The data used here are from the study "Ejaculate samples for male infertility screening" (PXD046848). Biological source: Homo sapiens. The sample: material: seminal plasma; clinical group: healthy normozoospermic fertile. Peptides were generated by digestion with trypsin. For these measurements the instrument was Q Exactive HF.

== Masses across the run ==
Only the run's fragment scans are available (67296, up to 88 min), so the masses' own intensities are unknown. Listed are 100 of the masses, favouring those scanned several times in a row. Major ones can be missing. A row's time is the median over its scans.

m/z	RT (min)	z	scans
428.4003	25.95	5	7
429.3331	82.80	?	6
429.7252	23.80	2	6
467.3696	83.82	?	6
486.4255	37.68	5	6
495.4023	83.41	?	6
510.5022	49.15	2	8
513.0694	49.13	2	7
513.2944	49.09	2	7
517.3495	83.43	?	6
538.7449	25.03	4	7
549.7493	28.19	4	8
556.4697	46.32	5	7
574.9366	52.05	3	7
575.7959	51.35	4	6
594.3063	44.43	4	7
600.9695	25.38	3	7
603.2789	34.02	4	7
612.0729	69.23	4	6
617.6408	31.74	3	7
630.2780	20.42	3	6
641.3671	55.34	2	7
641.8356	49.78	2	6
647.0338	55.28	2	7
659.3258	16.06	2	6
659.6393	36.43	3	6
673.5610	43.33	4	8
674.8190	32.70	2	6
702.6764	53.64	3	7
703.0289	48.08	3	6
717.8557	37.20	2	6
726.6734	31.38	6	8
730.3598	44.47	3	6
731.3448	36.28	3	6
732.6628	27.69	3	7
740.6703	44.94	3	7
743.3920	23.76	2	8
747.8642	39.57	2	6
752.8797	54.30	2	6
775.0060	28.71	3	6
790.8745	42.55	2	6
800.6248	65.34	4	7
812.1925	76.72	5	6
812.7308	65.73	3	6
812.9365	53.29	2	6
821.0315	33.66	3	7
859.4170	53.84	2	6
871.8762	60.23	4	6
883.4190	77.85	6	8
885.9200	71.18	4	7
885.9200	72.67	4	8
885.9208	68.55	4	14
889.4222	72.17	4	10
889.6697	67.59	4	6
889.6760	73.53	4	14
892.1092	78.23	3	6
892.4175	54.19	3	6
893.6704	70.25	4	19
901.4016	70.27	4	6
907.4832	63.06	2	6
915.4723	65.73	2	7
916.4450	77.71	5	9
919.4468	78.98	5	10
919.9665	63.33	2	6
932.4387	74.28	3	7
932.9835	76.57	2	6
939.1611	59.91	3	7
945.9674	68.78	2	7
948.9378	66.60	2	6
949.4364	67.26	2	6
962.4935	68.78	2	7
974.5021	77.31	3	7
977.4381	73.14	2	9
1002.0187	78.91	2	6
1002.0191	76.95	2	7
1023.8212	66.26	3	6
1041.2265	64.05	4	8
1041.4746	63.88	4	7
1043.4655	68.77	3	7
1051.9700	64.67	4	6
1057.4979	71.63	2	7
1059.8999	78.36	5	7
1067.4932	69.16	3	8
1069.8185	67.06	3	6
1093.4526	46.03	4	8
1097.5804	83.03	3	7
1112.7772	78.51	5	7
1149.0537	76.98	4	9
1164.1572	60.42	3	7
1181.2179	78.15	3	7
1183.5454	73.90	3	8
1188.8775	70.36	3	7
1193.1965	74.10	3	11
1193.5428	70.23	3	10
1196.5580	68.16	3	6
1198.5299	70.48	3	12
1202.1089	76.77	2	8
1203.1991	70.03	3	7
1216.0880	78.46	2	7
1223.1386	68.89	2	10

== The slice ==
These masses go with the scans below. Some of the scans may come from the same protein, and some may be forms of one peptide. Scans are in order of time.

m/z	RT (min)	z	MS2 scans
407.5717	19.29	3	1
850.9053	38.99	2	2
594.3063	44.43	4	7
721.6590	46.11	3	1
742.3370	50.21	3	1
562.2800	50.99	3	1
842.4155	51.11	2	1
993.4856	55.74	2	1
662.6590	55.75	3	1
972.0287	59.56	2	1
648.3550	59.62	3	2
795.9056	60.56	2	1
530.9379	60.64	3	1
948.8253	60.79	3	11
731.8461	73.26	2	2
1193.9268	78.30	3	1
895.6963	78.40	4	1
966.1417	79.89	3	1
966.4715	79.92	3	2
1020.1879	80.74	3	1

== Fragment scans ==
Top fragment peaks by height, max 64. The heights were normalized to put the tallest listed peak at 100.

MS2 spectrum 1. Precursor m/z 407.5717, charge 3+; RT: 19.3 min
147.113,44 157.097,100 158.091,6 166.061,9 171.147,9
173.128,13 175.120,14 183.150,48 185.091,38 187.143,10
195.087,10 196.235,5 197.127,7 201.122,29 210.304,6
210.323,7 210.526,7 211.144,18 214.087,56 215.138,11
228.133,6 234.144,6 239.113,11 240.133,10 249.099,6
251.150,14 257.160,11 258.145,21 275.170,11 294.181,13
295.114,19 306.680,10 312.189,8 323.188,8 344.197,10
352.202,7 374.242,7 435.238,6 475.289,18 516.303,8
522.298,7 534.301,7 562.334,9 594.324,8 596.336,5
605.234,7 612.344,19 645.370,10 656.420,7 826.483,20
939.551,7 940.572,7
Putative peptide: PSPLTLHTVQK
Match confidence: very high, 99%
Peak assignments:
ion	m/z
y1	147.113
y2	275.170
y3	374.242
y4	475.289
y5	612.344
y5++	306.680
y7	826.483
y8	939.551
y10++	562.334
b2	185.091
y2-H2O	257.160
y2-NH3	258.145
y5-H2O	594.324
a2	157.097
internal TV-CO	173.128
internal PL-CO	183.150
internal LT-CO	187.143
internal TV	201.122
internal PL	211.144
internal LT	215.138
internal VQ	228.133
internal HT	239.113
internal LH	251.150

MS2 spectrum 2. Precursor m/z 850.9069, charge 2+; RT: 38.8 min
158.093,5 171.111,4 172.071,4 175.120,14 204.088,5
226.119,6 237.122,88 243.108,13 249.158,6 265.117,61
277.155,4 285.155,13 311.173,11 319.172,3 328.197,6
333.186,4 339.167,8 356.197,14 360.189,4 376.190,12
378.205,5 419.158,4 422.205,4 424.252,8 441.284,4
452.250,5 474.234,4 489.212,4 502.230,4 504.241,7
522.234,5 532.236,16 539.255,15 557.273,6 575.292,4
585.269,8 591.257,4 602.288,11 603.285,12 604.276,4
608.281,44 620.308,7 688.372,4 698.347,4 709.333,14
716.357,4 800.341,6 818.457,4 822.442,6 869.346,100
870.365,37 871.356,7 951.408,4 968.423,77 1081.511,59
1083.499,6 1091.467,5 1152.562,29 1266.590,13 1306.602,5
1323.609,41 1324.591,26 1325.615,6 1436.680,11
Putative peptide: none found

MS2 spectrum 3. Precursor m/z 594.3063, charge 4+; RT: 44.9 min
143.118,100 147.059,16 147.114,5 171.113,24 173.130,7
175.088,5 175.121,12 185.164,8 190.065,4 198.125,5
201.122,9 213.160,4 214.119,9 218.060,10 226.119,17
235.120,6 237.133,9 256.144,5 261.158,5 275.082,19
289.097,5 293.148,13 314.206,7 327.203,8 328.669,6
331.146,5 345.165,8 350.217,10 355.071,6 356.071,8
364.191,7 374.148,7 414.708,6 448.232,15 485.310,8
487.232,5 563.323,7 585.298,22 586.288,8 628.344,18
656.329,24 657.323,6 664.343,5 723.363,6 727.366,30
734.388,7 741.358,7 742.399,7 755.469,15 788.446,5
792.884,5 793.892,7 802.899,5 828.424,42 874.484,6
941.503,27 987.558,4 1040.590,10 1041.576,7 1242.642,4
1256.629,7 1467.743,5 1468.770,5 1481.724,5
Putative peptide: unidentified

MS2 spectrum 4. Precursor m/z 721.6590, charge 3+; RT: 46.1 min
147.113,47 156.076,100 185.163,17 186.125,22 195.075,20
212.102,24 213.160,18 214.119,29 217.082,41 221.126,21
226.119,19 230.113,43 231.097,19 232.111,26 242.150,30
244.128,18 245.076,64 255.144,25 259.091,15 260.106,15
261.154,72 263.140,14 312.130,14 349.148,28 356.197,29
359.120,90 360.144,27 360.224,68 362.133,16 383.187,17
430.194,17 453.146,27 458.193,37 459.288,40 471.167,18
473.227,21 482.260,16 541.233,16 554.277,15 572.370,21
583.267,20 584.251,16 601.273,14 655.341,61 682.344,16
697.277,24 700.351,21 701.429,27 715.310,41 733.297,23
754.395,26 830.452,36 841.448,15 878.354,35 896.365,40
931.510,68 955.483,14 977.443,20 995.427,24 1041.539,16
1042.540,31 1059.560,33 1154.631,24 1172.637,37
Putative peptide: DENVYEC[Carbamidomethyl]VAQNSVGEITVH
Match confidence: very high, 99%
Peak assignments:
ion	m/z
y1	156.076
y2	255.144
y3	356.197
y6	655.341
y8	841.448
y9	955.483
b2	245.076
b3	359.120
b4	458.193
a2	217.082
a4	430.194
internal SVG-H2O	226.119
internal SVG	244.128
internal YEC[Carbamidomethyl]	453.146

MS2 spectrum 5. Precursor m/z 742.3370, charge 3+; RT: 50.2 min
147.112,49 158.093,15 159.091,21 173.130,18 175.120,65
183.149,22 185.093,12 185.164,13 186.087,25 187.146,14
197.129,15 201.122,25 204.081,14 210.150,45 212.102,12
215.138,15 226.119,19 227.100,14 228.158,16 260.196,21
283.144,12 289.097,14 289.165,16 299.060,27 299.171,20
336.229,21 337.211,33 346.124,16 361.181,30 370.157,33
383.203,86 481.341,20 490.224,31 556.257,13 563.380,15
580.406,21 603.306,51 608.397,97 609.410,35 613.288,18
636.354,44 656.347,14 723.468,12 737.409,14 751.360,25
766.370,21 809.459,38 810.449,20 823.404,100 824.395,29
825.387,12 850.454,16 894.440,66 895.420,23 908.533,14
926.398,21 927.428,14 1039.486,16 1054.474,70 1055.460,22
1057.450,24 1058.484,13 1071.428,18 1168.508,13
Putative peptide: GAGQGPITEDMLC[Carbamidomethyl]AGYLEGER as its M+1 isotope
Match confidence: very high, 98%
Peak assignments:
ion	m/z
y1	175.120
y3	361.181
y4	490.224
y5	603.306
y6	766.370
y7	823.404
y8	894.440
y9	1054.474
y16++	927.428
b3	186.087
b11	1057.450
y19-H2O++	1039.486
a3	158.093
internal C[Carbamidomethyl]AG	289.097
internal TED	346.124
internal PITED	556.257

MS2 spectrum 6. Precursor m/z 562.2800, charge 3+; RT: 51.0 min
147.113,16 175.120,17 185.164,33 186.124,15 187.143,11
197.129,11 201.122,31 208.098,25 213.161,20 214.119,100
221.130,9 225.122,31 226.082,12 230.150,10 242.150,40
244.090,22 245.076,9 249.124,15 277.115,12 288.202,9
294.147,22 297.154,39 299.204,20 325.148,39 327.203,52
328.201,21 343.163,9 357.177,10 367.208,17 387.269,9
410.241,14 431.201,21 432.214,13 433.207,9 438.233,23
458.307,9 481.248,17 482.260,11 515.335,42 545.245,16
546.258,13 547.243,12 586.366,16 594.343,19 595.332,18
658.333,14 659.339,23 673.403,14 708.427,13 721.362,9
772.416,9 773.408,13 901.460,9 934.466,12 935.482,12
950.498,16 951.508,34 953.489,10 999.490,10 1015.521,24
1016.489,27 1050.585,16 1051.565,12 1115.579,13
Putative peptide: FETIEFDESAGAVLR as its M+1 isotope
Match confidence: high, 90%
Peak assignments:
ion	m/z
y1	175.120
y2	288.202
y3	387.269
y4	458.307
y5	515.335
y6	586.366
y7	673.403
b2	277.115
y7-H2O++	328.201
a2	249.124

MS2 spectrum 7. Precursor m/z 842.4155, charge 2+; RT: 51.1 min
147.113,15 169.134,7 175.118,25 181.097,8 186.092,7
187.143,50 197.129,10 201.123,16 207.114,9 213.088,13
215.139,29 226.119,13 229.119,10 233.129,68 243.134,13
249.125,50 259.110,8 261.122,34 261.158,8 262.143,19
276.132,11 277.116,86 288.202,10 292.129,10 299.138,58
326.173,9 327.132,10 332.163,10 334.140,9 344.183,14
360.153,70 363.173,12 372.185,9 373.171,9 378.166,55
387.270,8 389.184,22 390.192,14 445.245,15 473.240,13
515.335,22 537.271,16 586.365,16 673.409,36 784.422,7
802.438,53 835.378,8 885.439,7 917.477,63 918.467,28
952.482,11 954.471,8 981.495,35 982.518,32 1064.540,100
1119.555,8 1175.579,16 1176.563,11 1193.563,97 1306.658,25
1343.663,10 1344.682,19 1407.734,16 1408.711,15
Putative peptide: FETIEFDESAGAVLR
Match confidence: very high, 99%
Peak assignments:
ion	m/z
y1	175.118
y2	288.202
y3	387.270
y5	515.335
y6	586.365
y7	673.409
y8	802.438
y9	917.477
y10	1064.540
y11	1193.563
y12	1306.658
y13	1407.734
b2	277.116
b3	378.166
y8-H2O	784.422
y11-H2O	1175.579
y11-NH3	1176.563
b2-H2O	259.110
b3-H2O	360.153
b4-H2O	473.240
a2	249.125
internal TI-CO	187.143
internal TI-H2O	197.129
internal TI	215.139
internal IE	243.134
internal ETI-H2O	326.173
internal ETI	344.183

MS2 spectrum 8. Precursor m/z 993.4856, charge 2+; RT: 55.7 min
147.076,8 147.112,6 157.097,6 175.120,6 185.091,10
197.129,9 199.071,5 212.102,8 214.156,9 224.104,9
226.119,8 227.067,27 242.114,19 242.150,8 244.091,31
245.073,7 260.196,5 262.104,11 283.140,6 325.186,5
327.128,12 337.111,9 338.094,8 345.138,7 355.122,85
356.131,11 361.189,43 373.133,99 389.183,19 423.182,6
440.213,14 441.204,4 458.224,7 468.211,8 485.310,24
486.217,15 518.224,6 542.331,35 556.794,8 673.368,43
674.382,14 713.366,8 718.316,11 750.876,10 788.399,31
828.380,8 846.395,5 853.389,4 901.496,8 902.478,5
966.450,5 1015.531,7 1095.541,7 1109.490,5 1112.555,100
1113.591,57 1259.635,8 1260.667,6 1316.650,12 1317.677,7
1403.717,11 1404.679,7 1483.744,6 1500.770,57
Putative peptide: EDQLPSGFPNIDMGPQLK
Match confidence: very high, 99%
Peak assignments:
ion	m/z
y1	147.112
y2	260.196
y4	485.310
y5	542.331
y6	673.368
y7	788.399
y8	901.496
y9	1015.531
y10	1112.555
y10++	556.794
y11	1259.635
y12	1316.650
y13	1403.717
y14	1500.770
y14++	750.876
b2	245.073
b3	373.133
b4	486.217
y10-NH3	1095.541
y14-NH3	1483.744
b2-H2O	227.067
b3-H2O	355.122
b4-H2O	468.211
a3	345.138
a4	458.224
internal PS-CO	157.097
internal PS	185.091
internal PN	212.102
internal QL-CO	214.156
internal PSG-H2O	224.104
internal PQ	226.119
internal PSG	242.114
internal QL	242.150
internal DQ	244.091
internal GPQ	283.140
internal PNI	325.186
internal PSGF	389.183
internal PNID	440.213

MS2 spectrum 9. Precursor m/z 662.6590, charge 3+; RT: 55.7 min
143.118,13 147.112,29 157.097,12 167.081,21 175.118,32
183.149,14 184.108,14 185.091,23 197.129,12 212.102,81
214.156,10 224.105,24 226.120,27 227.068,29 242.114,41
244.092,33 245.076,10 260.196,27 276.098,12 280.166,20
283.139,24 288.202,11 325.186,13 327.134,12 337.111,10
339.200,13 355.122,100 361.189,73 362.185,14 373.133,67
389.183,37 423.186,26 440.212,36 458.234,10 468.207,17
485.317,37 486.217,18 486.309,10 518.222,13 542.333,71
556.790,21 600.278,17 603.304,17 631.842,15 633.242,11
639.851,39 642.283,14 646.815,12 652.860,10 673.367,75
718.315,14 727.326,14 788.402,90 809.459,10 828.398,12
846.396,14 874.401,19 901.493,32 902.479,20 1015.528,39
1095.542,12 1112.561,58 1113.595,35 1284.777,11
The same neutral mass as scan 8, in a different charge state and at about the same time. Shared peaks include scan 8's y4, y5, y6, y7, y8, y9, y10 and y10++.
Putative peptide: EDQLPSGFPNIDMGPQLK
Match confidence: very high, 99%
Peak assignments:
ion	m/z
y1	147.112
y2	260.196
y4	485.317
y5	542.333
y6	673.367
y7	788.402
y8	901.493
y9	1015.528
y10	1112.561
y10++	556.790
b2	245.076
b3	373.133
b4	486.217
b7	727.326
b8	874.401
y10-NH3	1095.542
b2-H2O	227.068
b3-H2O	355.122
b4-H2O	468.207
a8	846.396
internal PS-CO	157.097
internal PS-H2O	167.081
internal PN-CO	184.108
internal PS	185.091
internal PN	212.102
internal PSG-H2O	224.105
internal PQ	226.120
internal PSG	242.114
internal DQ	244.092
internal GPQ	283.139
internal PNI	325.186
internal QLP	339.200
internal PSGF	389.183
internal PNID	440.212
internal PSGFPN	600.278

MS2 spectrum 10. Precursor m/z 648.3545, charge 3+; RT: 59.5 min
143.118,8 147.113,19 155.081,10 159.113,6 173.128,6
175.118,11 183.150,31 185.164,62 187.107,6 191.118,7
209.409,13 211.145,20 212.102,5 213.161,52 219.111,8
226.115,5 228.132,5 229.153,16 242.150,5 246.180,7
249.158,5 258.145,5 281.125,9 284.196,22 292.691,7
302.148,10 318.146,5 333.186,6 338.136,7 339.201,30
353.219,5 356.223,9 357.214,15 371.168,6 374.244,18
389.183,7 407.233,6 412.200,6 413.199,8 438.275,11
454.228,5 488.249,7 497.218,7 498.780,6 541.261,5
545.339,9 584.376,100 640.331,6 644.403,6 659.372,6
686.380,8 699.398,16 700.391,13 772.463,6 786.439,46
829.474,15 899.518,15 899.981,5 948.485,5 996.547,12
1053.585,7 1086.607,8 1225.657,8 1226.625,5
Putative peptide: VLAFTSVGDGPLSDPIQVK
Match confidence: very high, 99%
Peak assignments:
ion	m/z
y1	147.113
y2	246.180
y3	374.244
y5	584.376
y5++	292.691
y6	699.398
y7	786.439
y8	899.518
y9++	498.780
y10	1053.585
y12	1225.657
b2	213.161
b3	284.196
y2-NH3	229.153
y3-NH3	357.214
b7-H2O	700.391
b13-H2O	1226.625
a2	185.164
internal GP	155.081
internal SV-CO	159.113
internal PL-CO	183.150
internal SV	187.107
internal AF-CO	191.118
internal PL	211.145
internal AF	219.111
internal QV	228.132
internal IQ	242.150
internal PIQ	339.201
internal PLSD	413.199
internal DPIQ	454.228

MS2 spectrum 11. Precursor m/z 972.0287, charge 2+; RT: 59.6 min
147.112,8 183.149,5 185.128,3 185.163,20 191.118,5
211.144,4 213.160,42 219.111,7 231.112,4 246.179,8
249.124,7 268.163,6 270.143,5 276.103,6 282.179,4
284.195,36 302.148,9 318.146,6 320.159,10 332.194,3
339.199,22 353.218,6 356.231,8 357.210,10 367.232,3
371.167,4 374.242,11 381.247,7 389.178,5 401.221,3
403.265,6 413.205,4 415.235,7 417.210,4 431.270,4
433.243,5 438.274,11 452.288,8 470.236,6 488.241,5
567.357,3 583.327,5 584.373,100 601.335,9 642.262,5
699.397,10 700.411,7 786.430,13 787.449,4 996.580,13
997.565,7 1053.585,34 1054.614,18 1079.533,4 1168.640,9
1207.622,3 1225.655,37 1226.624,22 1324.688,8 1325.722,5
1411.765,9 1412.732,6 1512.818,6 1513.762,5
Same neutral mass as scan 10, in a different charge state and at about the same time. Shared peaks include that scan's y1, y2, y3, y5, y6, y7, y10 and y12.
Putative peptide: VLAFTSVGDGPLSDPIQVK
Match confidence: very high, 99%
Peak assignments:
ion	m/z
y1	147.112
y2	246.179
y3	374.242
y5	584.373
y6	699.397
y7	786.430
y9	996.580
y10	1053.585
y11	1168.640
y12	1225.655
y13	1324.688
y14	1411.765
y15	1512.818
b2	213.160
b3	284.195
b4	431.270
y3-H2O	356.231
y3-NH3	357.210
y5-NH3	567.357
y12-H2O	1207.622
b6-H2O	601.335
b7-H2O	700.411
b13-H2O	1226.624
a2	185.163
internal PL-CO	183.149
internal LA	185.128
internal AF-CO	191.118
internal PL	211.144
internal AF	219.111
internal FT-H2O	231.112
internal FT	249.124
internal AFT-H2O	302.148
internal AFT	320.159
internal LAF	332.194
internal PIQ	339.199
internal PLSD	413.205
internal LAFT	433.243
internal PIQV	438.274

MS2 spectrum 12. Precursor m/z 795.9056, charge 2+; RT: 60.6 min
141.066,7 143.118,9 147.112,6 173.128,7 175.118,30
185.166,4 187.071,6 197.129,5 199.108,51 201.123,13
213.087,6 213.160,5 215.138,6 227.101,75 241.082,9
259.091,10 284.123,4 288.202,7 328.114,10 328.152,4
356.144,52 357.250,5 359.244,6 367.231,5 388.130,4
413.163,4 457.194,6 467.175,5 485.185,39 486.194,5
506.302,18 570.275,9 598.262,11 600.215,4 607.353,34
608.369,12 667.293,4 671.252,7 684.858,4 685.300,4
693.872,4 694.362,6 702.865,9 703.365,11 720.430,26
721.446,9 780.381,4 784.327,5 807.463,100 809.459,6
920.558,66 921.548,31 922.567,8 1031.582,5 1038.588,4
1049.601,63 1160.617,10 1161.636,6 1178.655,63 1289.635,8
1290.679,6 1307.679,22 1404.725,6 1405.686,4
Putative peptide: ADPEEELSLTFALR
Match confidence: very high, 99%
Peak assignments:
ion	m/z
y1	175.118
y2	288.202
y3	359.244
y4	506.302
y5	607.353
y6	720.430
y7	807.463
y8	920.558
y9	1049.601
y10	1178.655
y11	1307.679
y12	1404.725
y12++	702.865
b2	187.071
b3	284.123
b4	413.163
b6	671.252
b7	784.327
y9-H2O	1031.582
y10-H2O	1160.617
y10-NH3	1161.636
y11-NH3	1290.679
y12-H2O++	693.872
y12-NH3++	694.362
internal LS-CO	173.128
internal LT-H2O	197.129
internal PE-CO	199.108
internal LS	201.123
internal DP	213.087
internal LT	215.138
internal PE	227.101
internal EE-H2O	241.082
internal EE	259.091
internal PEE	356.144
internal EEE	388.130
internal PEEE	485.185
internal PEEELS	685.300
y12++ 13C	703.365

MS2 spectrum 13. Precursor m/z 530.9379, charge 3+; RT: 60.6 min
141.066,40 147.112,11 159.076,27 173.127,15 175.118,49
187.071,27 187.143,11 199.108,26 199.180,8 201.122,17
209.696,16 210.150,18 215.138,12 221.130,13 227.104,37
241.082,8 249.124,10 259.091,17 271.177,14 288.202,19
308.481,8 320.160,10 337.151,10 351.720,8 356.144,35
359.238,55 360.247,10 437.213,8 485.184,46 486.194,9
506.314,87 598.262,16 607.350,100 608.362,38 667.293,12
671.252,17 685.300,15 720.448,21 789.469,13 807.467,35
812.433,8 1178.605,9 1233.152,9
Same neutral mass as scan 12, at another charge and at about the same time. Recurring here: scan 12's b2, b6, y1, y2, y3, y4, y5 and y7.
Putative peptide: ADPEEELSLTFALR
Match confidence: very high, 99%
Peak assignments:
ion	m/z
y1	175.118
y2	288.202
y3	359.238
y4	506.314
y5	607.350
y6	720.448
y7	807.467
b2	187.071
b6	671.252
y2-NH3	271.177
y6-H2O++	351.720
y7-H2O	789.469
a2	159.076
internal LS-CO	173.127
internal LT-CO	187.143
internal LS	201.122
internal LT	215.138
internal EE-H2O	241.082
internal TF	249.124
internal EE	259.091
internal TFA	320.160
internal PEE	356.144
internal PEEE	485.184
internal PEEELS	685.300

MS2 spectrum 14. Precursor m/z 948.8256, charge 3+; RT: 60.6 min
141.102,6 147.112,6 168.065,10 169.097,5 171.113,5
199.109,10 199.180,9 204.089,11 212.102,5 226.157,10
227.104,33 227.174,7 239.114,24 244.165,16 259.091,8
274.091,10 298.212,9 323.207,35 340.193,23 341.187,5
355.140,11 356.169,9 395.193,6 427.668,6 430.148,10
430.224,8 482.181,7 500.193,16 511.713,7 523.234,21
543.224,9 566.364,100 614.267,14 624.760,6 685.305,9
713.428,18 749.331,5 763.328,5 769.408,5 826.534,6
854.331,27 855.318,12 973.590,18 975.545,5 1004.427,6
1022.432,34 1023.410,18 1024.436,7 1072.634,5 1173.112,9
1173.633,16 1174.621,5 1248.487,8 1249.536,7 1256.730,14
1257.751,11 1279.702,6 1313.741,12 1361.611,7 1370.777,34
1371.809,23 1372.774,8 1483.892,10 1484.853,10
Putative peptide: THTC[Carbamidomethyl]PPC[Carbamidomethyl]PAPELLGGPSVFLFPPKPK
Match confidence: very high, 99%
Peak assignments:
ion	m/z
y1	147.112
y2	244.165
y5	566.364
y6	713.428
y7	826.534
y8	973.590
y11	1256.730
y12	1313.741
y13	1370.777
y14	1483.892
b2	239.114
b4	500.193
b7	854.331
b7++	427.668
b9	1022.432
b9++	511.713
b11++	624.760
b12	1361.611
y2-H2O	226.157
b4-H2O	482.181
b9-H2O	1004.427
internal PA-CO	141.102
internal PA	169.097
internal LG	171.113
internal PE-CO	199.109
internal LL-CO	199.180
internal GGP	212.102
internal PE	227.104
internal LL	227.174
internal PPK	323.207
internal PAPE	395.193
internal PPC[Carbamidomethyl]PA	523.234

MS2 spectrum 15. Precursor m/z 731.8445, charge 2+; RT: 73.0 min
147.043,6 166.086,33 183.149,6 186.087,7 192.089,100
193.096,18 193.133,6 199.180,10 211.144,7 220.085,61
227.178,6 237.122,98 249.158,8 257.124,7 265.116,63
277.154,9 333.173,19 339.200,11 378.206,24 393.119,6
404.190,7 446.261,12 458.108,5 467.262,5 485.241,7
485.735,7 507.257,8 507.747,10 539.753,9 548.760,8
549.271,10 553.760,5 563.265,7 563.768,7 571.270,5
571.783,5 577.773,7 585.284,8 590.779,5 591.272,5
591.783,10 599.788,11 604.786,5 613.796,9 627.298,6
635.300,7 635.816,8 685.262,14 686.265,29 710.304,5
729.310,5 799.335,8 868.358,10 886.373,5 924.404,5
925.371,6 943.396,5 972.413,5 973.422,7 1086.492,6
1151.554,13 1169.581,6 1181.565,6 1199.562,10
Putative peptide: no confident match

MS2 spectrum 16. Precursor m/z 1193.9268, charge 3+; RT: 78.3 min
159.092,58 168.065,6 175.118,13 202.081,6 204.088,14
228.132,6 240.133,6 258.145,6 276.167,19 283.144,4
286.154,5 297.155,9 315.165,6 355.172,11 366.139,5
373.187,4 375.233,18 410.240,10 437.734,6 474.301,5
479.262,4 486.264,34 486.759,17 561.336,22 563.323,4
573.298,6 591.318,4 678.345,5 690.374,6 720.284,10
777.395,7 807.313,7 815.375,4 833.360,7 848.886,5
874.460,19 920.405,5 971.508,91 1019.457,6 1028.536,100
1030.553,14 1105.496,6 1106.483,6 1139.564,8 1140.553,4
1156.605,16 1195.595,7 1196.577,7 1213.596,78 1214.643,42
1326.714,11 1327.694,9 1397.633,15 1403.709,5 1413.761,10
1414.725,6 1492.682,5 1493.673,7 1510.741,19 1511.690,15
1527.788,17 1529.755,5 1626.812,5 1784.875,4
Putative peptide: YSIGGLSPNSEYEIWVSAVNSIGQGPPSESVVTR
Match confidence: very high, 99%
Peak assignments:
ion	m/z
y1	175.118
y2	276.167
y3	375.233
y4	474.301
y5	561.336
y6	690.374
y7	777.395
y8	874.460
y8++	437.734
y9	971.508
y9++	486.264
y10	1028.536
y11	1156.605
y12	1213.596
y13	1326.714
y14	1413.761
y15	1527.788
b6	591.318
b7	678.345
b11	1105.496
b13	1397.633
y11-NH3	1139.564
y12-H2O	1195.595
y12-NH3	1196.577
y15-NH3	1510.741
b6-H2O	573.298
b14-H2O	1492.682
b14-NH3	1493.673
internal NS	202.081
internal IGG	228.132
internal SIG-H2O	240.133
internal SIG	258.145
internal WV	286.154
internal NSI-H2O	297.155
internal NSI	315.165
internal WVS	373.187
internal PNSEYE	720.284
imm W	159.092

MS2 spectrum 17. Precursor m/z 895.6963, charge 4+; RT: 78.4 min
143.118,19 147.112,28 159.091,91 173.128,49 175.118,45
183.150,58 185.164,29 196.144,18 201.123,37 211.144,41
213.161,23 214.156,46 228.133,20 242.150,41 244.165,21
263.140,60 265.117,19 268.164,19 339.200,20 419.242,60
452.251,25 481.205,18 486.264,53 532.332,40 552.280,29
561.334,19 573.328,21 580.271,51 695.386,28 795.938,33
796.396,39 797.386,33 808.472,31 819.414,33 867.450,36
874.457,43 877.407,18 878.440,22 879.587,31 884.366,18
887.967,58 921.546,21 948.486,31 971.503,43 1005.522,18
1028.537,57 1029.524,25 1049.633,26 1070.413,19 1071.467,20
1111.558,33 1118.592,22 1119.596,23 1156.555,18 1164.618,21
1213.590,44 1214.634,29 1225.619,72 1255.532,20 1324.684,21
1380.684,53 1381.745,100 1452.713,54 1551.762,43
Same neutral mass as scan 16, at another charge and at about the same time. Shared peaks include that scan's y1, y5, y8, y9, y9++, y10 and y12.
Putative peptide: YSIGGLSPNSEYEIWVSAVNSIGQGPPSESVVTR
Match confidence: low, 60%
Peak assignments:
ion	m/z
y1	175.118
y5	561.334
y8	874.457
y9	971.503
y9++	486.264
y10	1028.537
y12	1213.590
y29++	1551.762
imm W	159.091

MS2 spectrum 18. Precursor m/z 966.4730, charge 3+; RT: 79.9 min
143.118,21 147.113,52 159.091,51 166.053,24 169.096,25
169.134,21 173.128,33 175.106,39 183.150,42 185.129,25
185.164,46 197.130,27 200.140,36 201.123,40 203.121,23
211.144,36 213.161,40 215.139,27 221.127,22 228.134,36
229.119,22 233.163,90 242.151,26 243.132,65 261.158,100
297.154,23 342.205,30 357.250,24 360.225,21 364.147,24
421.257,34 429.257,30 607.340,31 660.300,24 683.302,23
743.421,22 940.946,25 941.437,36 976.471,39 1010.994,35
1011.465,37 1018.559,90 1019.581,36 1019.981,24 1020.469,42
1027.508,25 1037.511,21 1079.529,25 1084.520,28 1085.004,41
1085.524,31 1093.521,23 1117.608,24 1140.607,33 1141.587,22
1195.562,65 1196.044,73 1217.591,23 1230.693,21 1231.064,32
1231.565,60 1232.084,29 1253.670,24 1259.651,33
Putative peptide: IFVSVTNEHLIDMDHEASFFGAFLVG as its M+2 isotope
Match confidence: high, 90%
Peak assignments:
ion	m/z
y2	175.106
b2	261.158
b3	360.225
b9	1027.508
b10	1140.607
b11	1253.670
b16++	940.946
b17++	976.471
b18++	1019.981
b19++	1093.521
b21++	1195.562
b22++	1231.064
b4-H2O	429.257
b7-H2O	743.421
b18-H2O++	1010.994
b18-NH3++	1011.465
b19-H2O++	1084.520
b19-NH3++	1085.004
a2	233.163
b22++ 13C	1231.565

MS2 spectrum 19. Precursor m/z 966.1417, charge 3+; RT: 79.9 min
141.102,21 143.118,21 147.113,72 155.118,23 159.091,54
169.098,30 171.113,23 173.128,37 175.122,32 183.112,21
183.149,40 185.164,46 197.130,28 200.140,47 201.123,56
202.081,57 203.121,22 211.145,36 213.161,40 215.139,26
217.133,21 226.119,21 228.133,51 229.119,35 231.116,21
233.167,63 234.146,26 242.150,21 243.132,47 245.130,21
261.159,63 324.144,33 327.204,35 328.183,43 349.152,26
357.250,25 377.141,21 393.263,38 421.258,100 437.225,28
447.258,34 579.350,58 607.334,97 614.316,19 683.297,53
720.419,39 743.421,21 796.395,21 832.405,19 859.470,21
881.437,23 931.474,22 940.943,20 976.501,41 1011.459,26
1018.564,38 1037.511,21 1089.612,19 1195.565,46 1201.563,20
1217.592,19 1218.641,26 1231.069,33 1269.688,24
Putative peptide: IFVSVTNEHLIDMDHEASFFGAFLVG as its M+1 isotope
Match confidence: low, 60%
Peak assignments:
ion	m/z
b2	261.159
b4	447.258
b16++	940.943
b21++	1195.565
b22++	1231.069
b18-NH3++	1011.459
a2	233.167

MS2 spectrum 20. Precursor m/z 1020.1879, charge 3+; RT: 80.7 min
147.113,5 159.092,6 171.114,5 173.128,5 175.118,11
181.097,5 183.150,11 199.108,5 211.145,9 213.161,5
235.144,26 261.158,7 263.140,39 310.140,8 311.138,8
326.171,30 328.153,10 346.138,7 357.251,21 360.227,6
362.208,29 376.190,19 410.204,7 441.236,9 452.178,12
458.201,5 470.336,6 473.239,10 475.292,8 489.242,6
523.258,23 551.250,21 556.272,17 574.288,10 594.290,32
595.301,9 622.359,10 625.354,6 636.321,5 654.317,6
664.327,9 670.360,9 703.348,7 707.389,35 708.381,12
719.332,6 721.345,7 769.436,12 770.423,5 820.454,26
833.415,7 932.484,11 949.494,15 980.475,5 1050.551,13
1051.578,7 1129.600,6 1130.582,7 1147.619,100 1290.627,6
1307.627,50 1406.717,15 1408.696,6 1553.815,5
Putative peptide: YVVLFFYPLDFTFVC[Carbamidomethyl]PTEIIAFSNR
Match confidence: very high, 99%
Peak assignments:
ion	m/z
y1	175.118
y3	376.190
y4	523.258
y5	594.290
y6	707.389
y7	820.454
y8	949.494
y9	1050.551
y10	1147.619
y11	1307.627
y11++	654.317
y12	1406.717
b2	263.140
b3	362.208
b4	475.292
b5	622.359
b6	769.436
b7	932.484
y10-H2O	1129.600
y10-NH3	1130.582
y11-NH3	1290.627
a2	235.144
internal PT-CO	171.114
internal PT-H2O	181.097
internal PL-CO	183.150
internal PT	199.108
internal PL	211.145
internal LF	261.158
internal FY	311.138
internal PLD	326.171
internal VLF	360.227
internal FFY	458.201
internal PLDF	473.239
internal PLDFT	574.288
internal PTEIIA	625.354

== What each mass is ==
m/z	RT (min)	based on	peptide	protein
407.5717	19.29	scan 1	PSPLTLHTVQK	TPP1
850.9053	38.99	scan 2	unlabelled	-
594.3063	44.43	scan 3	unlabelled	-
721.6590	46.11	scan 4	DENVYEC[Carbamidomethyl]VAQNSVGEITVH	PTPRS
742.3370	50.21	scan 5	GAGQGPITEDMLC[Carbamidomethyl]AGYLEGER as its M+1 isotope	PRSS22
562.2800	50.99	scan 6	FETIEFDESAGAVLR as its M+1 isotope	PTPRS
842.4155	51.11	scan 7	FETIEFDESAGAVLR	PTPRS
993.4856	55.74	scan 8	EDQLPSGFPNIDMGPQLK	PTPRS
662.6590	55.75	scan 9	EDQLPSGFPNIDMGPQLK	PTPRS
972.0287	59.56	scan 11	VLAFTSVGDGPLSDPIQVK	PTPRS
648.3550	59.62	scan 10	VLAFTSVGDGPLSDPIQVK	PTPRS
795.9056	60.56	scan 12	ADPEEELSLTFALR	TPP1
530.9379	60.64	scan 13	ADPEEELSLTFALR	TPP1
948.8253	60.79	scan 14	THTC[Carbamidomethyl]PPC[Carbamidomethyl]PAPELLGGPSVFLFPPKPK	Immunoglobulin gamma-1 heavy chain (P0DOX5) (or a close relative)
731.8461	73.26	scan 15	unlabelled	-
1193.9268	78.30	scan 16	YSIGGLSPNSEYEIWVSAVNSIGQGPPSESVVTR	PTPRS
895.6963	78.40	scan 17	YSIGGLSPNSEYEIWVSAVNSIGQGPPSESVVTR (uncertain)	PTPRS, if the peptide is right
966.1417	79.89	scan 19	IFVSVTNEHLIDMDHEASFFGAFLVG as its M+1 isotope (uncertain)	TNFSF10, if the peptide is right
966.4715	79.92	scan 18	IFVSVTNEHLIDMDHEASFFGAFLVG as its M+2 isotope	TNFSF10
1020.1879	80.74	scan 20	YVVLFFYPLDFTFVC[Carbamidomethyl]PTEIIAFSNR	PRDX2

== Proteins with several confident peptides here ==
- Scans 1, 12 and 13: 2 peptides of Tripeptidyl-peptidase 1 (TPP1, O14773). These scans cover residues 41-54 and 91-101 of its 563 residues.
- Scans 4, 6, 7, 8, 9, 10, 11 and 16: 5 peptides of Receptor-type tyrosine-protein phosphatase S (PTPRS, Q13332). These scans cover residues 78-92, 101-119, 127-144, 387-420 and 501-519 of its 1948 residues. Scan 17 may belong here too.